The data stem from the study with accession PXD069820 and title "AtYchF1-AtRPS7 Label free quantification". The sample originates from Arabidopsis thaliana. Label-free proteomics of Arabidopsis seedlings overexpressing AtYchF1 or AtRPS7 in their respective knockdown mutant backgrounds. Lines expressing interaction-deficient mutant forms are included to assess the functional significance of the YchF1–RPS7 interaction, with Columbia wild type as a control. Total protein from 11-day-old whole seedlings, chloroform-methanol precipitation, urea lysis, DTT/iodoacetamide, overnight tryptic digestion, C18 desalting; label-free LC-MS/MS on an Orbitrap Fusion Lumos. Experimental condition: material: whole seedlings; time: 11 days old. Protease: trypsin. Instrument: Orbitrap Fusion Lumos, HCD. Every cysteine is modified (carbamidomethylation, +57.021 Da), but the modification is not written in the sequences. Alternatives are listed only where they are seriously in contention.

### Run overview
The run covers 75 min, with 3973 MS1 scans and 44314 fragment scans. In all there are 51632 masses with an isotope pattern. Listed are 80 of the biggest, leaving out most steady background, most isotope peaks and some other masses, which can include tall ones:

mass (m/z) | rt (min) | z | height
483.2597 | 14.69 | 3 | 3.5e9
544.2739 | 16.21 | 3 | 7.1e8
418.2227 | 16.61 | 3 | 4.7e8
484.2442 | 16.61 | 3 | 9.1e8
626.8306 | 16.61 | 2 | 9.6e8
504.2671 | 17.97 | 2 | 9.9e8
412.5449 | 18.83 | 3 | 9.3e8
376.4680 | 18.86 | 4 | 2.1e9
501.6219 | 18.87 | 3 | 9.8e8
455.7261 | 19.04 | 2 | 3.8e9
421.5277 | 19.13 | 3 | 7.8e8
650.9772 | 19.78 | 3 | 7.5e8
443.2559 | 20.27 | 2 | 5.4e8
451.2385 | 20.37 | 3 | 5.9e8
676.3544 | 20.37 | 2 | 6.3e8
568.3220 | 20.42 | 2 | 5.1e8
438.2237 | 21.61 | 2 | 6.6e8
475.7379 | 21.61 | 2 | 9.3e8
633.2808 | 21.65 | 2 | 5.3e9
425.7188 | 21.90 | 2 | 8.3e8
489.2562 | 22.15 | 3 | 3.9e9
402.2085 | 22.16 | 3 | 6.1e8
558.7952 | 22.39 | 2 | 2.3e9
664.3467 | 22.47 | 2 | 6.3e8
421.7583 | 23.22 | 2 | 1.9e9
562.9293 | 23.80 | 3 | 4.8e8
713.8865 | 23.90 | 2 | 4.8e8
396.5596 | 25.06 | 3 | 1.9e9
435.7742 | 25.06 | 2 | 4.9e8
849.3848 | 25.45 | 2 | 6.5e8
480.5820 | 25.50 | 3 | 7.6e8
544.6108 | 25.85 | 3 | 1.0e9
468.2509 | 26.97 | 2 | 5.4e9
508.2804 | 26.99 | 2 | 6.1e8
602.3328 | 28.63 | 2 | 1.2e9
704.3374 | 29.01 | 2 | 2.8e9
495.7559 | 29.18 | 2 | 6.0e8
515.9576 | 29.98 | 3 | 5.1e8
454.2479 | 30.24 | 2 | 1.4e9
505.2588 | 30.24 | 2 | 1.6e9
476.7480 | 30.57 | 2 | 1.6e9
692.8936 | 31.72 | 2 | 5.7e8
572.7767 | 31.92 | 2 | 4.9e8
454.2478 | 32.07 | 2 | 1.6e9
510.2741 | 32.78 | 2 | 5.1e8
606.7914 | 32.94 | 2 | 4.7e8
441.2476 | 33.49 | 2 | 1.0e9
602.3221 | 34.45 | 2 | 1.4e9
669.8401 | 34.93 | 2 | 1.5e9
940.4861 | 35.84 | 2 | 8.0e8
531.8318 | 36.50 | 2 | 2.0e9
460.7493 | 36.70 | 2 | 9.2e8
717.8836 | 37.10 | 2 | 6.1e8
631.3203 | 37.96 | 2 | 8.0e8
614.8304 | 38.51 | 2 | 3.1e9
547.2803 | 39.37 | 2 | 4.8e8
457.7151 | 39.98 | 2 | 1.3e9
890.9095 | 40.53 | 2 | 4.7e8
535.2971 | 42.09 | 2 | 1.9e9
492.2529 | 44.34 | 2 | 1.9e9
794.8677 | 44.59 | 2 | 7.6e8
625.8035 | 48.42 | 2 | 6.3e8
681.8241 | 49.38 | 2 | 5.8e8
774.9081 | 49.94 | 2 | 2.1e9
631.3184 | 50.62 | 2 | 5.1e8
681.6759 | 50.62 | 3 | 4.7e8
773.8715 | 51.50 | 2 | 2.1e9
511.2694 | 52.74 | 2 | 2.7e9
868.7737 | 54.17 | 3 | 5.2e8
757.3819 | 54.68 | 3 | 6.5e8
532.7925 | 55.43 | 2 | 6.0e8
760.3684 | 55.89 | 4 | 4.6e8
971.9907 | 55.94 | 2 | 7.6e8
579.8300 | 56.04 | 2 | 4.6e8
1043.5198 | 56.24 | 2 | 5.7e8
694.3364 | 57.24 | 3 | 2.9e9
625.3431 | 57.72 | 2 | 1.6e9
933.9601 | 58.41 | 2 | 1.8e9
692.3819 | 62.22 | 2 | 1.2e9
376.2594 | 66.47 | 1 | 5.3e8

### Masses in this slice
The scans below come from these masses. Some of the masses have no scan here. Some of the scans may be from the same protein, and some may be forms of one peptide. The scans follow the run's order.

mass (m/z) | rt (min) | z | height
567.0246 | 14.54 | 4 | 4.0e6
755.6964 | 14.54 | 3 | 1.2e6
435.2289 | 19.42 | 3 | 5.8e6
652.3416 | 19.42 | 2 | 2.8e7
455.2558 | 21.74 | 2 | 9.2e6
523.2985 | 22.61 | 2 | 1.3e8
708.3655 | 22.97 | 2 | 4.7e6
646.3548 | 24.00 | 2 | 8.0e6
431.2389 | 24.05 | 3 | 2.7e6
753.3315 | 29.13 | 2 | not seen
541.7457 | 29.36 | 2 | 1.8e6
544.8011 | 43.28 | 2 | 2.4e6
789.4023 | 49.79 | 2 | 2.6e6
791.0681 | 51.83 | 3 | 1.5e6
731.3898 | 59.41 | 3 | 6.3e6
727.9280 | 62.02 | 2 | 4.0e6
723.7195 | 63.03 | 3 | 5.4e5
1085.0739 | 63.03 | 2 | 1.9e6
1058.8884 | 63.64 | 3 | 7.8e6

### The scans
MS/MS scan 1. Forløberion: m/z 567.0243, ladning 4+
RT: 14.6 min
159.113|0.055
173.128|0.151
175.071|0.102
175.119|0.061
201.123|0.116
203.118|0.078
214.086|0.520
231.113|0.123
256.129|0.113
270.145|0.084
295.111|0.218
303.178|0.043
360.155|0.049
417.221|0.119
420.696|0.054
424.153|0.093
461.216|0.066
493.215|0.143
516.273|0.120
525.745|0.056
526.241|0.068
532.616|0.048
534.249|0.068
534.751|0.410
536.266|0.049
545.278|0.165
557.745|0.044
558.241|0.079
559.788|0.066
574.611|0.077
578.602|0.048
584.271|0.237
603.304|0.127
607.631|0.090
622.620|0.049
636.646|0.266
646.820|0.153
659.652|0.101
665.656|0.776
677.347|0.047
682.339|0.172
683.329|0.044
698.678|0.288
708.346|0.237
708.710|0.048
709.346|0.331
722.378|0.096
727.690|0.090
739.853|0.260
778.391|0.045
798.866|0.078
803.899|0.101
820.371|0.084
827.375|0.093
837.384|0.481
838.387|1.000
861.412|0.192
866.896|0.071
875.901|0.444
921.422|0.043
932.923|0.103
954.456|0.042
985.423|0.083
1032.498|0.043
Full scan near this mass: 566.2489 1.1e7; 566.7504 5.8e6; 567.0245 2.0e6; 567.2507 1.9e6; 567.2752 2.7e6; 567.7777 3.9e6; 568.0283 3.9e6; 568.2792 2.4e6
Fragment annotation: 677.35 = y6; 778.39 = y7; 798.87 = y14^2; 827.38 = y15^2; 875.90 = y16^2; 584.27 = y16^3; 932.92 = y17^2; 201.12 = b2; 838.39 = b16^2; 866.90 = y16-18^2; 270.15 = b3-18; 173.13 = a2
Peptide call: LSSLNPGSDEKTEETSDEKAK, probability 90%
Likely also present: FM[Oxidation]EYQNQR (2+), giving 175.12 = y1; 295.11 = b2; 303.18 = y2; 417.22 = y3; 424.15 = b3; 545.28 = y4; 708.35 = y5; 837.38 = y6

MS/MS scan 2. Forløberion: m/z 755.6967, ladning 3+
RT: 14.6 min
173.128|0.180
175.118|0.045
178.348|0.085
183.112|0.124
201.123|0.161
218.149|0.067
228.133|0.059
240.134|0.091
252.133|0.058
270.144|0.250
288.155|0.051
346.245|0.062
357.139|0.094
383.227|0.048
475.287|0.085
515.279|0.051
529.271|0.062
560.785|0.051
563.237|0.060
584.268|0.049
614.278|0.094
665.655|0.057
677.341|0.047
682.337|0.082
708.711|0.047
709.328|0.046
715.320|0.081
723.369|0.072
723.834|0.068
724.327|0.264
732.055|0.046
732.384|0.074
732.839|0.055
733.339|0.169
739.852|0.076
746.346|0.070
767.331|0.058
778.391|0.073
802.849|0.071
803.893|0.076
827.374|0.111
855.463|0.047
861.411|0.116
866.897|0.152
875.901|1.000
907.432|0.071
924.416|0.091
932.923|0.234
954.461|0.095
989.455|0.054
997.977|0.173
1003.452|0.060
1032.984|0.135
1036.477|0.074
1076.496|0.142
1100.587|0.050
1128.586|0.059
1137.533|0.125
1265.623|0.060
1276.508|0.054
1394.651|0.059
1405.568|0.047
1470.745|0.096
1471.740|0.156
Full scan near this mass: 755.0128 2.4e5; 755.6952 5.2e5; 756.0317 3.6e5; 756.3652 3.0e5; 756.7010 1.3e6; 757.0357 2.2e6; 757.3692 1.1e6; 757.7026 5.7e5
The same neutral mass as scan 1, at another charge and at about the same time. Recurring here: that scan's b2, y6, y7, y15^2, y16^2 and y17^2.
Fragment annotation: 218.15 = y2; 346.25 = y3; 475.29 = y4; 677.34 = y6; 778.39 = y7; 907.43 = y8; 1036.48 = y9; 1137.53 = y10; 1265.62 = y11; 1394.65 = y12; 827.37 = y15^2; 875.90 = y16^2; 932.92 = y17^2; 989.46 = y18^2; 1032.98 = y19^2; 1076.50 = y20^2; 201.12 = b2; 288.16 = b3; 515.28 = b5; 746.35 = y13-18^2; 866.90 = y16-18^2; 924.42 = y17-17^2; 183.11 = b2-18; 270.14 = b3-18; 383.23 = b4-18; 173.13 = a2; 228.13 = int(LN); 357.14 = int(PGSD); 614.28 = int(PGSDEK)
Peptide call: LSSLNPGSDEKTEETSDEKAK, probability 99%

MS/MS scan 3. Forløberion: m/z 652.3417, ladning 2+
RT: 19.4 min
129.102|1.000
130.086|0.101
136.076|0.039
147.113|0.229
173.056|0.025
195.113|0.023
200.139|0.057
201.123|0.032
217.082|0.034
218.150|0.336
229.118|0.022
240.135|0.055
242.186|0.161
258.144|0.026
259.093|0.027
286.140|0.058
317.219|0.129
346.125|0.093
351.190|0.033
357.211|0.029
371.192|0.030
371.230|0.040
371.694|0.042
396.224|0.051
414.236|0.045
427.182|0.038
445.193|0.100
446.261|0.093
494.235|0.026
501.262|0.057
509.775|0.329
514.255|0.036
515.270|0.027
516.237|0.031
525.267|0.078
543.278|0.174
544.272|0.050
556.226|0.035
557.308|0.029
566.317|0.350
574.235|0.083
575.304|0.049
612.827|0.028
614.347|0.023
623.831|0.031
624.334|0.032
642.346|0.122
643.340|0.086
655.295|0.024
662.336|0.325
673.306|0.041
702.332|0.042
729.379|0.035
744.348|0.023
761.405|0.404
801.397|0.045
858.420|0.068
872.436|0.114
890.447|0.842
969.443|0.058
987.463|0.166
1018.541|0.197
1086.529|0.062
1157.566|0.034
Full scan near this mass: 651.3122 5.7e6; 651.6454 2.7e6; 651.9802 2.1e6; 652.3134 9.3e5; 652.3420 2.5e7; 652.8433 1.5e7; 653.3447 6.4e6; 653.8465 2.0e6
Fragment annotation: 147.11 = y1; 218.15 = y2; 317.22 = y3; 446.26 = y4; 575.30 = y5; 662.34 = y6; 761.41 = y7; 890.45 = y8; 1018.54 = y9; 509.78 = y9^2; 566.32 = y10^2; 623.83 = y11^2; 173.06 = b2; 286.14 = b3; 414.24 = b4; 543.28 = b5; 642.35 = b6; 729.38 = b7; 858.42 = b8; 987.46 = b9; 494.24 = b9^2; 1086.53 = b10; 1157.57 = b11; 129.10 = y1-18; 130.09 = y1-17; 200.14 = y2-18; 201.12 = y2-17; 872.44 = y8-18; 501.26 = y9-17^2; 557.31 = y10-18^2; 396.22 = b4-18; 525.27 = b5-18; 624.33 = b6-18; 258.14 = a3; 614.35 = a6; 643.34 = parent-18^2; 217.08 = int(SE); 229.12 = int(DL); 242.19 = int(LK); 259.09 = int(EE); 346.13 = int(SEE); 357.21 = int(DLK); 371.23 = int(LKE); 445.19 = int(EVSE)
Peptide call: GDLKEVSEEVAK, probability 99%

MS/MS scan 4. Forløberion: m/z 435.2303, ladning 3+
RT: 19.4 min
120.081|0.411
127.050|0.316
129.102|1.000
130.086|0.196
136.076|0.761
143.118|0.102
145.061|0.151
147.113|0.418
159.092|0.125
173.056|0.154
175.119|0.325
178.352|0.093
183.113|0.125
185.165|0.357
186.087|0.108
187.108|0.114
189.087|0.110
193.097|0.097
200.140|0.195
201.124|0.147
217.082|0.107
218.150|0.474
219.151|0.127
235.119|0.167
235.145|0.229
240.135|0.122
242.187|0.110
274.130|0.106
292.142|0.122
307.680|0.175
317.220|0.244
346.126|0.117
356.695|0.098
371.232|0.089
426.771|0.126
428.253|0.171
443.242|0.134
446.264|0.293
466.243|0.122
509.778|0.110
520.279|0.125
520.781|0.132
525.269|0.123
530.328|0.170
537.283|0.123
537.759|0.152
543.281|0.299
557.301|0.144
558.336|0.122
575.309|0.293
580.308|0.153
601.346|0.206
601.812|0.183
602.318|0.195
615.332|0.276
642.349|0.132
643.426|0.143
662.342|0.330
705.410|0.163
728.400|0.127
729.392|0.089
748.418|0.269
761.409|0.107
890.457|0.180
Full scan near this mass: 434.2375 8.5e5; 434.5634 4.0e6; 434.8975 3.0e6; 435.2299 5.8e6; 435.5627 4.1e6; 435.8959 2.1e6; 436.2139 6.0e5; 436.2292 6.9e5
Same neutral mass as scan 3, at another charge and at about the same time. Shared peaks include scan 3's y2, y3, y4, y5, y6, y7, y8 and y9^2.
Fragment annotation: 147.11 = y1; 218.15 = y2; 317.22 = y3; 446.26 = y4; 575.31 = y5; 662.34 = y6; 761.41 = y7; 890.46 = y8; 509.78 = y9^2; 173.06 = b2; 543.28 = b5; 642.35 = b6; 729.39 = b7; 129.10 = y1-18; 130.09 = y1-17; 200.14 = y2-18; 201.12 = y2-17; 428.25 = y4-18; 557.30 = y5-18; 615.33 = y11-17^2; 525.27 = b5-18; 145.06 = a2; 346.13 = int(SEE); 371.23 = int(LKE)
Peptide call: GDLKEVSEEVAK, probability 99%

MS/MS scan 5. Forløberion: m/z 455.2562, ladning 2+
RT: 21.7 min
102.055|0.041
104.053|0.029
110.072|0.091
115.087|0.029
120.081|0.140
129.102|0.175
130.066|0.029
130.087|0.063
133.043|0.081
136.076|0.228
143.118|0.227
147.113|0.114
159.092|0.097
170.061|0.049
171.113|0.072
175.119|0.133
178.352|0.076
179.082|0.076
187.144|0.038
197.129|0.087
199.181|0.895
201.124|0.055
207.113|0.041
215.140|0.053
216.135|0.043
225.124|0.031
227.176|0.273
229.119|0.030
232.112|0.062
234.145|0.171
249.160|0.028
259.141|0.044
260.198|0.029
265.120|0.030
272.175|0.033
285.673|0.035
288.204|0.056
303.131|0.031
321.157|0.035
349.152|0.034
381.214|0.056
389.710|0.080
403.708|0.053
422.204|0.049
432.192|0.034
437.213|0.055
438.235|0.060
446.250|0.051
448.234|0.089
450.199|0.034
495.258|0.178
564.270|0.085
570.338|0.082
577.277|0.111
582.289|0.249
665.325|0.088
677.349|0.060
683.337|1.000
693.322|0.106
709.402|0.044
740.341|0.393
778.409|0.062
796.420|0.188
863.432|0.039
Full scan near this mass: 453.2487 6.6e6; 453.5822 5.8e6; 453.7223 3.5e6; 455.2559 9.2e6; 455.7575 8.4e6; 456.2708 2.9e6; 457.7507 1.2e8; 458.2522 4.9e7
Fragment annotation: 147.11 = y1; 234.15 = y2; 381.21 = y3; 438.24 = y4; 495.26 = y5; 582.29 = y6; 683.34 = y7; 796.42 = y8; 227.18 = b2; 129.10 = y1-18; 130.09 = y1-17; 216.14 = y2-18; 665.33 = y7-18; 778.41 = y8-18; 389.71 = y8-18^2; 199.18 = a2; 446.25 = parent-18^2; 187.14 = int(LT-28); 197.13 = int(LT-18); 215.14 = int(LT); 303.13 = int(TSGG); 349.15 = int(SGGF); 120.08 = imm F
Peptide call: LLTSGGFSK, probability 99%

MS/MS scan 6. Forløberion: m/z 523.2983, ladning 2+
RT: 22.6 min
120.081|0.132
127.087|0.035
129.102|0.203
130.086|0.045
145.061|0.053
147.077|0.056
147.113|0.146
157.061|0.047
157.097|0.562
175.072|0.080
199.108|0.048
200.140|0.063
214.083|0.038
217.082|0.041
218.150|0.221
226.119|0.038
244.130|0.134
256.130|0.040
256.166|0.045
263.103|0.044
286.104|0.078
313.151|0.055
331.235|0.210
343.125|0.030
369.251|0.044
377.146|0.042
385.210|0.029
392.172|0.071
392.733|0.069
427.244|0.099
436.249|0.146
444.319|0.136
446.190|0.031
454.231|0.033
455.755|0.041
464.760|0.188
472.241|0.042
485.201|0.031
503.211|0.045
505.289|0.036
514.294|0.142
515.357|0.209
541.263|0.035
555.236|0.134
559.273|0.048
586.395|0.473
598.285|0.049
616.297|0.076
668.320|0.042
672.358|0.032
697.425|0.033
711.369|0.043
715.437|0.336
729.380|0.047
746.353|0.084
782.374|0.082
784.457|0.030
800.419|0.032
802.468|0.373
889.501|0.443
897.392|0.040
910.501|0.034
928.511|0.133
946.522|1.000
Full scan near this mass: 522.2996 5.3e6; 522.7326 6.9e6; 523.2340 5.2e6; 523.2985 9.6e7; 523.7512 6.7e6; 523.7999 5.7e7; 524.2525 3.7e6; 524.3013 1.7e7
Fragment annotation: 147.11 = y1; 218.15 = y2; 331.24 = y3; 444.32 = y4; 515.36 = y5; 586.40 = y6; 715.44 = y7; 802.47 = y8; 889.50 = y9; 946.52 = y10; 157.10 = b2; 244.13 = b3; 130.09 = y1-17; 200.14 = y2-18; 697.43 = y7-18; 784.46 = y8-18; 392.73 = y8-18^2; 436.25 = y9-18^2; 928.51 = y10-18; 464.76 = y10-18^2; 226.12 = b3-18; 313.15 = b4-18; 129.10 = a2; 514.29 = parent-18^2; 145.06 = int(GS); 147.08 = int(SS-28); 157.06 = int(SS-18); 175.07 = int(SS); 217.08 = int(SE); 256.17 = int(AAL); 369.25 = int(AALL); 385.21 = int(EAAL)
Peptide call: VGSSEAALLAK, probability 99%

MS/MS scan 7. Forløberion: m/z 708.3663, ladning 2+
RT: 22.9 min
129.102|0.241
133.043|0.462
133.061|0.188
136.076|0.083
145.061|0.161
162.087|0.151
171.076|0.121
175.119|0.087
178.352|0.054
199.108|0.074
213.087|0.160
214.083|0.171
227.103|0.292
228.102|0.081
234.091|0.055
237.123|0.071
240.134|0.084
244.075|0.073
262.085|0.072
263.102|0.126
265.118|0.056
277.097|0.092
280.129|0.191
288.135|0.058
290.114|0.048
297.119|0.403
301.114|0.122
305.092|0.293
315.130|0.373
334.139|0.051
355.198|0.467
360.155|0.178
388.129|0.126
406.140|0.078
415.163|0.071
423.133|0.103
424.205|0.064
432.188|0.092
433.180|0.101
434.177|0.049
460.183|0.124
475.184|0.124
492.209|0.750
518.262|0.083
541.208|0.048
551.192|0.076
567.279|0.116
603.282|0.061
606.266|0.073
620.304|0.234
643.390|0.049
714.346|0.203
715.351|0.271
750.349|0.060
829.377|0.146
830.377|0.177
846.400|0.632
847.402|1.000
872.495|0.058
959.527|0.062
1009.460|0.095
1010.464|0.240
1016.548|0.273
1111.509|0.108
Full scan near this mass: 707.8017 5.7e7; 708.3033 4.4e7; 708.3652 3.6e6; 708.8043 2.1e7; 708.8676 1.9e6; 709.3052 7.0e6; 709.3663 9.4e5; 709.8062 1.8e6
Fragment annotation: 175.12 = y1; 643.39 = y5; 872.50 = y7; 959.53 = y8; 1016.55 = y9; 301.11 = b3; 1111.51 = b11-17
Peptide call: ADNVGSTQLQNIR, probability 85%

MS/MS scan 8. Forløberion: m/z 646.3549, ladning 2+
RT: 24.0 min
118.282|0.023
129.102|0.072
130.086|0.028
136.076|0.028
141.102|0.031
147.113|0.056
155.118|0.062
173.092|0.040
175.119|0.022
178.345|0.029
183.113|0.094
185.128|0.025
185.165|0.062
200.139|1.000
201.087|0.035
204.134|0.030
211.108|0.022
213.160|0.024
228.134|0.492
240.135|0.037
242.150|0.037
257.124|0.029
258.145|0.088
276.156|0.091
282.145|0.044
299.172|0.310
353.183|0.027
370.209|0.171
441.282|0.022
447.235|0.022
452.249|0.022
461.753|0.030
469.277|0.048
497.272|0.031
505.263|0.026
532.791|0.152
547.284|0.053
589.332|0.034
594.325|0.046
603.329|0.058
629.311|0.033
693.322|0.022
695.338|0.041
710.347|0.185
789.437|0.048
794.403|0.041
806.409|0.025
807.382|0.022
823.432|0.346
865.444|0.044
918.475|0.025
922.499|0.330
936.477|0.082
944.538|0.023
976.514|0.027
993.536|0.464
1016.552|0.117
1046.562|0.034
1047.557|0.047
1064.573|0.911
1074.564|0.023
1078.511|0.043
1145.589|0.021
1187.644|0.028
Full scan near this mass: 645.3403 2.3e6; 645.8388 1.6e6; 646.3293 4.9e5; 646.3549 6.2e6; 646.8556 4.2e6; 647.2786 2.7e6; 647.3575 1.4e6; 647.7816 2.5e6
Fragment annotation: 147.11 = y1; 276.16 = y2; 547.28 = y4; 710.35 = y5; 823.43 = y6; 922.50 = y7; 461.75 = y7^2; 993.54 = y8; 497.27 = y8^2; 1064.57 = y9; 532.79 = y9^2; 589.33 = y10^2; 228.13 = b2; 299.17 = b3; 370.21 = b4; 469.28 = b5; 1016.55 = b9; 1145.59 = b10; 129.10 = y1-18; 130.09 = y1-17; 258.15 = y2-18; 693.32 = y5-17; 806.41 = y6-17; 976.51 = y8-17; 1046.56 = y9-18; 1047.56 = y9-17; 211.11 = b2-17; 282.15 = b3-17; 353.18 = b4-17; 452.25 = b5-17; 200.14 = a2; 441.28 = a5; 185.13 = int(IA); 185.17 = int(VI-28); 213.16 = int(VI); 242.15 = int(AAV); 136.08 = imm Y
Peptide call: NIAAVIYRDEK, probability 99%

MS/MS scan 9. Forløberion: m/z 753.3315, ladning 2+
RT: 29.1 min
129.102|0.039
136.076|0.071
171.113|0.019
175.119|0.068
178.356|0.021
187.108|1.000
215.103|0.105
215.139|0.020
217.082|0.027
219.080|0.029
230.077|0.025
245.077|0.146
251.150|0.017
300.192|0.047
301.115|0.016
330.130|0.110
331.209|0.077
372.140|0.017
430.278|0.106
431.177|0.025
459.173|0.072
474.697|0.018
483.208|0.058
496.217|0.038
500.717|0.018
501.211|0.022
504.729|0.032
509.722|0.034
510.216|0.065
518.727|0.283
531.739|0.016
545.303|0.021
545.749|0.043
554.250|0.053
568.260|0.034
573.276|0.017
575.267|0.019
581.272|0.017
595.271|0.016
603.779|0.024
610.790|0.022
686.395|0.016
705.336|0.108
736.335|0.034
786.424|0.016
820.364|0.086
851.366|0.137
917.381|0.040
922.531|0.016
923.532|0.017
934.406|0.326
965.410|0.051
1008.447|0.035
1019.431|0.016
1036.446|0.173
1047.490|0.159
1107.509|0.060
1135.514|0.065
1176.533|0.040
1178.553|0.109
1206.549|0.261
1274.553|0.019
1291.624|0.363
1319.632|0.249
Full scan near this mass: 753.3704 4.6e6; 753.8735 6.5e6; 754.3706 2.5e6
Fragment annotation: 175.12 = y1; 331.21 = y3; 430.28 = y4; 545.30 = y5; 705.34 = y6; 820.36 = y7; 934.41 = y8; 1047.49 = y9; 1176.53 = y10; 215.10 = b2; 330.13 = b3; 459.17 = b4; 917.38 = y8-17; 554.25 = b5-18; 187.11 = a2; 431.18 = a4; 217.08 = int(DE-28); 230.08 = int(ND); 245.08 = int(DE)
Peptide call: DVDEINDCDVGVR, probability 99%

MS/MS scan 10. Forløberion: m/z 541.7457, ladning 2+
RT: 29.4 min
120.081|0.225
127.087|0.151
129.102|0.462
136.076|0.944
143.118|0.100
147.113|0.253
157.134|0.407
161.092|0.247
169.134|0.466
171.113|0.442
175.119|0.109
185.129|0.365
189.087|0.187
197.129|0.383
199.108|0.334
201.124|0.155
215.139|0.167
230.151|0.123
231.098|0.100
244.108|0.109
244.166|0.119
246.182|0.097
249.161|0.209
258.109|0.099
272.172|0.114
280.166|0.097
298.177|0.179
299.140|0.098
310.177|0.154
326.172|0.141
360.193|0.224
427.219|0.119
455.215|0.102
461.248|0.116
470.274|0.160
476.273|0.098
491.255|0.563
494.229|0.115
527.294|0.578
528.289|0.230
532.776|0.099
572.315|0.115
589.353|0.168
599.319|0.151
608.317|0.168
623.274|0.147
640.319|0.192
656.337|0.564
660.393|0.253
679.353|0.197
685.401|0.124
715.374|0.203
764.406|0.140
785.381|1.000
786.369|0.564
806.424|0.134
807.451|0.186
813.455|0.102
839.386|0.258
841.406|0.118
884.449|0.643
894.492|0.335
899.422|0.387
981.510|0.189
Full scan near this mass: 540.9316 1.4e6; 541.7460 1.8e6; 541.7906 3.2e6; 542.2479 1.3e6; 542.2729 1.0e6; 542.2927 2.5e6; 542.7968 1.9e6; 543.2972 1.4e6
Fragment annotation: 175.12 = y1; 461.25 = y5; 608.32 = y6; 679.35 = y7; 839.39 = y8; 244.11 = b2; 120.08 = imm F
Peptide call: GWCAFAAGSR, probability 90%
Likely also present: TSSFALTEVK (2+), giving 147.11 = y1; 189.09 = b2; 246.18 = y2; 476.27 = y4; 494.23 = b5; 589.35 = y5; 660.39 = y6; 894.49 = y8

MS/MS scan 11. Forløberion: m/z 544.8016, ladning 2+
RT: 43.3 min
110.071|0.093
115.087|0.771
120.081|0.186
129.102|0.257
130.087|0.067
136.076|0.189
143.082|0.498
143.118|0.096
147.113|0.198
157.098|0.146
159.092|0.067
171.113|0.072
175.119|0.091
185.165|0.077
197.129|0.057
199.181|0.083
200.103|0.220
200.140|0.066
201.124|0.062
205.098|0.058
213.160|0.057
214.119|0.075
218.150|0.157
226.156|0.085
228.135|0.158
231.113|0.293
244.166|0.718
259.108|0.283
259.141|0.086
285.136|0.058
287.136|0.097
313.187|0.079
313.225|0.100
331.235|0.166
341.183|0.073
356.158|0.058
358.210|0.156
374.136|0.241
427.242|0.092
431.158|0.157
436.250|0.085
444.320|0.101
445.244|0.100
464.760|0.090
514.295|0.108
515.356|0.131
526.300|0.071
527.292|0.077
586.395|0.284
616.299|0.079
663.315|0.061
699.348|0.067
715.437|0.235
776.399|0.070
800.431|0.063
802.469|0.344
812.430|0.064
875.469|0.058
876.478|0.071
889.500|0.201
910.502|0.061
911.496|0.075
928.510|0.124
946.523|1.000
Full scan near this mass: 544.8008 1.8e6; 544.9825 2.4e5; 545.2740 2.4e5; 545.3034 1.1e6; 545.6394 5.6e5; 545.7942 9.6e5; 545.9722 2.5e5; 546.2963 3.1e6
Compared with scan 6, the neutral mass is about 43.01 Da heavier. Recurring here: scan 6's y3, y4, y5, y6, y7, y8, y9 and y10. Moved by the same mass: that scan's b2 to 200.10, b3 to 287.14.
Fragment annotation: 147.11 = y1; 218.15 = y2; 331.24 = y3; 444.32 = y4; 515.36 = y5; 586.40 = y6; 715.44 = y7; 802.47 = y8; 889.50 = y9; 946.52 = y10; 143.08 = b1; 200.10 = b2; 287.14 = b3; 129.10 = y1-18; 130.09 = y1-17; 200.14 = y2-18; 201.12 = y2-17; 313.23 = y3-18; 436.25 = y9-18^2; 928.51 = y10-18; 464.76 = y10-18^2; 356.16 = b4-18; 115.09 = a1; 259.14 = a3
Peptide call: [Carbamyl]-VGSSEAALLAK, probability 85%

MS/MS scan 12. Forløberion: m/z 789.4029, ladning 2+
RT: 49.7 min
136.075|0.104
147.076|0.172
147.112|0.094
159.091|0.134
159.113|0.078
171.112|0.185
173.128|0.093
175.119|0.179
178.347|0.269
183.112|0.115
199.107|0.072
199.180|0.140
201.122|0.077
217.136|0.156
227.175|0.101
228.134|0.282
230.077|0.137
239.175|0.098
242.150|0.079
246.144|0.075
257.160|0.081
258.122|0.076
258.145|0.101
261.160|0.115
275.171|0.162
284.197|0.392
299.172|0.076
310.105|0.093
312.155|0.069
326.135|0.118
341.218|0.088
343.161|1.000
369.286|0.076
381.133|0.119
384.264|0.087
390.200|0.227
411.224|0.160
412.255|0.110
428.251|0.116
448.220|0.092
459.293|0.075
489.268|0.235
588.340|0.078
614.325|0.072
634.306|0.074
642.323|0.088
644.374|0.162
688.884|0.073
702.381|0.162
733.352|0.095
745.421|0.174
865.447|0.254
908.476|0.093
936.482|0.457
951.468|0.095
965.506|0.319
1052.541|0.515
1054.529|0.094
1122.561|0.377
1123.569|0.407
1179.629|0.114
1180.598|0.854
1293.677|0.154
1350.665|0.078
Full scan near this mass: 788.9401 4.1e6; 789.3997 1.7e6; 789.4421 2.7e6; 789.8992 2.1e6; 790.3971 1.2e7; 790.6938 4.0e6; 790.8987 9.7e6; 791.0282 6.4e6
Fragment annotation: 147.11 = y1; 275.17 = y2; 390.20 = y3; 489.27 = y4; 588.34 = y5; 702.38 = y6; 865.45 = y7; 936.48 = y8; 1122.56 = y9; 1350.67 = y11; 228.13 = b2; 343.16 = b3; 642.32 = b5; 257.16 = y2-18; 258.15 = y2-17; 326.14 = b3-17; 448.22 = int(AYNV); 136.08 = imm Y; 159.09 = imm W
Peptide call: LNDLWAYNVVDQK, probability 99%
Likely also present: IGLLGASGYTGAEIVR (2+), giving 171.11 = b2; 175.12 = y1; 284.20 = b3; 644.37 = y6; 745.42 = y7; 965.51 = y9; 1052.54 = y10; 1123.57 = y11; 1180.60 = y12; 1293.68 = y13

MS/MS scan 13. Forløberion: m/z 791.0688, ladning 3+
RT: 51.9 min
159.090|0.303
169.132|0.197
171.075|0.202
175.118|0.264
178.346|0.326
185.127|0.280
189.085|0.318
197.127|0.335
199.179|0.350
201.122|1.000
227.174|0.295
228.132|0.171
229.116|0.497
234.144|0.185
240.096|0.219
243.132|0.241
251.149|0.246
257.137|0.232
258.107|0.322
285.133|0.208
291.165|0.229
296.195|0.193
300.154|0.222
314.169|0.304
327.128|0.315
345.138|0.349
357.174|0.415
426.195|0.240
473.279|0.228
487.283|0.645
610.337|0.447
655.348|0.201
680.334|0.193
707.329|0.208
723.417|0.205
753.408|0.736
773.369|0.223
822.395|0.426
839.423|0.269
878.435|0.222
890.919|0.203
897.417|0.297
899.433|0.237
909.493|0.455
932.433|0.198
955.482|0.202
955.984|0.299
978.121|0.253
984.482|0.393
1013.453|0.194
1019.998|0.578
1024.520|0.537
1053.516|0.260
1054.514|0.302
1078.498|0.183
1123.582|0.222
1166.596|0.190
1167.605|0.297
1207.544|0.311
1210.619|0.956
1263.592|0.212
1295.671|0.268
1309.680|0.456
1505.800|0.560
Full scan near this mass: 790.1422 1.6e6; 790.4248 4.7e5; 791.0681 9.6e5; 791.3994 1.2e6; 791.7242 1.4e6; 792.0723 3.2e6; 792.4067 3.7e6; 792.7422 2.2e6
Fragment annotation: no assignments
Peptide call: unassigned

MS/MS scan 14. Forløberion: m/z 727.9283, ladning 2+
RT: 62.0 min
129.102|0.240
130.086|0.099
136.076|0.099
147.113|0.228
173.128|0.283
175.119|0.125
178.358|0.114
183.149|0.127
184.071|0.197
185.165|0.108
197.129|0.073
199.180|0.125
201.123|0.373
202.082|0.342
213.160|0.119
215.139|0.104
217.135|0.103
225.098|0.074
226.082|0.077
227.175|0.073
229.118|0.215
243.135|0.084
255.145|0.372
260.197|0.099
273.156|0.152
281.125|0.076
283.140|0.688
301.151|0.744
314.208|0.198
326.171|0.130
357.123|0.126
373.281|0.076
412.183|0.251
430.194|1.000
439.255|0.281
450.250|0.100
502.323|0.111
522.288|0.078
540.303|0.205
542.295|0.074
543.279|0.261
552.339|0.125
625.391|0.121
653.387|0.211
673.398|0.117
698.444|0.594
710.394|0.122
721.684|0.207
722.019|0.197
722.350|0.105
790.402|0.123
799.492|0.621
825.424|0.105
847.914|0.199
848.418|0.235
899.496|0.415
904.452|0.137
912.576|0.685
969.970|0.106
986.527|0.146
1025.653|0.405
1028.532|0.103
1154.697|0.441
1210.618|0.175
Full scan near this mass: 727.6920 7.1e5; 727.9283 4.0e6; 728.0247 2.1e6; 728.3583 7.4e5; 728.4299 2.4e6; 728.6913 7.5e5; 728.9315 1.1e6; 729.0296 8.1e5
Fragment annotation: 147.11 = y1; 260.20 = y2; 373.28 = y3; 502.32 = y4; 698.44 = y6; 799.49 = y7; 912.58 = y8; 1025.65 = y9; 1154.70 = y10; 202.08 = b2; 301.15 = b3; 430.19 = b4; 543.28 = b5; 129.10 = y1-18; 130.09 = y1-17; 184.07 = b2-18; 283.14 = b3-18; 412.18 = b4-18; 273.16 = a3; 173.13 = int(TV-28); 197.13 = int(PV); 199.18 = int(II-28); 201.12 = int(TV); 215.14 = int(IT); 227.18 = int(II); 229.12 = int(VE); 243.14 = int(EI); 326.17 = int(PVE); 439.26 = int(PVEL); 552.34 = int(PVELI)
Peptide call: [Carbamyl]-GTVEIITPVELIK, probability 80%

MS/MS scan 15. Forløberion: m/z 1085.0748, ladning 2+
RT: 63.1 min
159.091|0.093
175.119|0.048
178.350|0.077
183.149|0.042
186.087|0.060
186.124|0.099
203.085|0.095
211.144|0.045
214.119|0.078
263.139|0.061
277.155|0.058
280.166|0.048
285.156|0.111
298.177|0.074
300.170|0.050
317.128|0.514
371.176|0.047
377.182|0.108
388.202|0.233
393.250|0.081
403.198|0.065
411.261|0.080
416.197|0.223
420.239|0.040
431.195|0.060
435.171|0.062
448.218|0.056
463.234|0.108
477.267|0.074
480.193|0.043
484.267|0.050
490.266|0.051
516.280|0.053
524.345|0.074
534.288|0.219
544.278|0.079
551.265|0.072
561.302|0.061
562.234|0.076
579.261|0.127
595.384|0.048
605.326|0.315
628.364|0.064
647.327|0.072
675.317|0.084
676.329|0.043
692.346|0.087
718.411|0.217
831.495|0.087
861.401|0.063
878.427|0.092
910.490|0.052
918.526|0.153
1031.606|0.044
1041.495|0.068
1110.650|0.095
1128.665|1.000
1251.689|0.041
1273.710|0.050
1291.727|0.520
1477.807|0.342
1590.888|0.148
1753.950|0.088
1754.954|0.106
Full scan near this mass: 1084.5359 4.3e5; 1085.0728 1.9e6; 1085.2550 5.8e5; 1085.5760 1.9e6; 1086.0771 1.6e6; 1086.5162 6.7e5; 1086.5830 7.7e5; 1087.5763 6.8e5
Fragment annotation: 477.27 = y5; 534.29 = y6; 605.33 = y7; 718.41 = y8; 831.50 = y9; 918.53 = y10; 1031.61 = y11; 1128.67 = y12; 1291.73 = y13; 1477.81 = y14; 1590.89 = y15; 1753.95 = y16; 203.09 = b2; 317.13 = b3; 416.20 = b4; 579.26 = b5; 692.35 = b6; 878.43 = b7; 1041.50 = b8; 516.28 = y6-18; 1110.65 = y12-18; 1273.71 = y13-18; 562.23 = b5-17; 675.32 = b6-17; 861.40 = b7-17; 388.20 = a4; 551.27 = a5; 183.15 = int(PL-28); 186.09 = int(AN); 186.12 = int(NV-28); 211.14 = int(PL); 214.12 = int(NV); 263.14 = int(VY); 277.16 = int(YL); 280.17 = int(PLS-18); 285.16 = int(ANV); 298.18 = int(PLS); 300.17 = int(LW); 377.18 = int(NVY); 411.26 = int(PLSI); 448.22 = int(ANVY); 463.23 = int(YLW); 490.27 = int(NVYL); 524.35 = int(PLSII); 595.38 = int(PLSIIA); 159.09 = imm W; 1754.95 = y16 M+1
Peptide call: MANVYLWYPLSIIAGGTTAK, probability 99%

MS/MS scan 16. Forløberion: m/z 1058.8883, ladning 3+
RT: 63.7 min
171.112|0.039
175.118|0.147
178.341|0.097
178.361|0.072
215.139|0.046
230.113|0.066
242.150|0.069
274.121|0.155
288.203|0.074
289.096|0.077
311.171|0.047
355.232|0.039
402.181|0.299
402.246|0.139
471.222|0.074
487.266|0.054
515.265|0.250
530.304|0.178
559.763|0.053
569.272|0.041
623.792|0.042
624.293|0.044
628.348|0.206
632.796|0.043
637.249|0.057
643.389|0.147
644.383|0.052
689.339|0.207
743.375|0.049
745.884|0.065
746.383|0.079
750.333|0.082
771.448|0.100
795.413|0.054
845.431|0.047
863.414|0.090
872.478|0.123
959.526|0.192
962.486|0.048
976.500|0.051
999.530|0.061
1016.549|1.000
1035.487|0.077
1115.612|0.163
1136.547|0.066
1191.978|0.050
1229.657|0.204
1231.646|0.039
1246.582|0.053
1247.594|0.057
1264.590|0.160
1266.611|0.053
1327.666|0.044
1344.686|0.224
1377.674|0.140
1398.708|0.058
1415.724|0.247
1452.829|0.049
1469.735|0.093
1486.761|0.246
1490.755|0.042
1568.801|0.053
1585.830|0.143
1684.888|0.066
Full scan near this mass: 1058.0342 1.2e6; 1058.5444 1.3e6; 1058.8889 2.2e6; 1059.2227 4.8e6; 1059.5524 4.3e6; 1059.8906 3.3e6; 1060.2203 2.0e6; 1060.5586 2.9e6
Against scan 7, the neutral mass is about 1758.93 Da heavier. Recurring here: scan 7's y1, y5, y8 and y9.
Fragment annotation: 175.12 = y1; 288.20 = y2; 402.25 = y3; 530.30 = y4; 643.39 = y5; 771.45 = y6; 959.53 = y8; 1016.55 = y9; 1115.61 = y10; 1229.66 = y11; 1344.69 = y12; 1415.72 = y13; 1486.76 = y14; 1585.83 = y15; 1684.89 = y16; 274.12 = b2; 402.18 = b3; 515.27 = b4; 628.35 = b5; 743.38 = b6; 1035.49 = b8; 1264.59 = b10; 1377.67 = b11; 1490.76 = b12; 999.53 = y9-17; 1327.67 = y12-17; 1398.71 = y13-17; 1469.74 = y14-17; 1568.80 = y15-17; 1246.58 = b10-18; 487.27 = a4; 171.11 = int(VA); 230.11 = int(TQ); 242.15 = int(QL); 289.10 = int(CQ); 355.23 = int(QLI); 1247.59 = b10-18 M+1
Peptide call: LCQLIDEYTQILVVAADNVGSTQLQNIR, probability 65% or ICQLIDEYTQILVVAADNVGSTQLQNIR, probability 30%
The sequence fits with Ile and with Leu.

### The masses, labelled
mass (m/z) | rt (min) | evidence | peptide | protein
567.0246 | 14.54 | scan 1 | LSSLNPGSDEKTEETSDEKAK | HHL1
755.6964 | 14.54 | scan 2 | LSSLNPGSDEKTEETSDEKAK | HHL1
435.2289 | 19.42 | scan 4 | GDLKEVSEEVAK | RPP0B (or a close relative)
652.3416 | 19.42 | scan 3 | GDLKEVSEEVAK | RPP0B (or a close relative)
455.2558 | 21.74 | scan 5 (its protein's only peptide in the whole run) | LLTSGGFSK | Riboflavin synthase (A0A7G2E9R5) (rests on one peptide)
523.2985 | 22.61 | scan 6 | VGSSEAALLAK | RPP0B (or a close relative)
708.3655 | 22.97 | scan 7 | ADNVGSTQLQNIR | RPP0B (or a close relative)
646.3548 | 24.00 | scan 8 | NIAAVIYRDEK | HHL1
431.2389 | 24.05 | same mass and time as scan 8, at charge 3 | NIAAVIYRDEK | HHL1
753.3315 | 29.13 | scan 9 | DVDEINDCDVGVR | At5g56260
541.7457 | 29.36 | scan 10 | GWCAFAAGSR | thiohydroximate-O-sulfate sulfate/sulfur-lyase (nitrile-forming) (A0A7G2EIY8)
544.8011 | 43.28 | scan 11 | [Carbamyl]-VGSSEAALLAK | RPP0B (or a close relative)
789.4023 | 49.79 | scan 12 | LNDLWAYNVVDQK | thiohydroximate-O-sulfate sulfate/sulfur-lyase (nitrile-forming) (A0A7G2EIY8)
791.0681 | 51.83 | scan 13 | unassigned | -
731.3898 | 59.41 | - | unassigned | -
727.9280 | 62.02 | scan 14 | [Carbamyl]-GTVEIITPVELIK (uncertain) | RPP0B (or a close relative), if the peptide is right
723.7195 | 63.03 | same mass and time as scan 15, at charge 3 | MANVYLWYPLSIIAGGTTAK | HHL1
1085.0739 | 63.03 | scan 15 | MANVYLWYPLSIIAGGTTAK | HHL1
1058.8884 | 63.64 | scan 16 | LCQLIDEYTQILVVAADNVGSTQLQNIR (I or L uncertain) | RPP0B (or a close relative)

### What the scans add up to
- Scans 1, 2, 8 and 15: 3 peptides of Protein HHL1, chloroplastic (HHL1, Q8LDL0). These scans cover residues 89-108, 130-140 and 210-230 of its 231 residues.
- Scans 3, 4, 6, 7, 11 and 16: 4 peptides of Large ribosomal subunit protein uL10y (RPP0B, Q42112). These scans cover residues 17-44, 95-106 and 169-179 of its 320 residues. Each could also come from a close relative. Scan 14 may belong here too.
- Scans 10 and 12: 2 peptides of thiohydroximate-O-sulfate sulfate/sulfur-lyase (nitrile-forming) (AT9943_LOCUS10409, A0A7G2EIY8). These scans cover residues 150-162 and 288-297 of its 329 residues.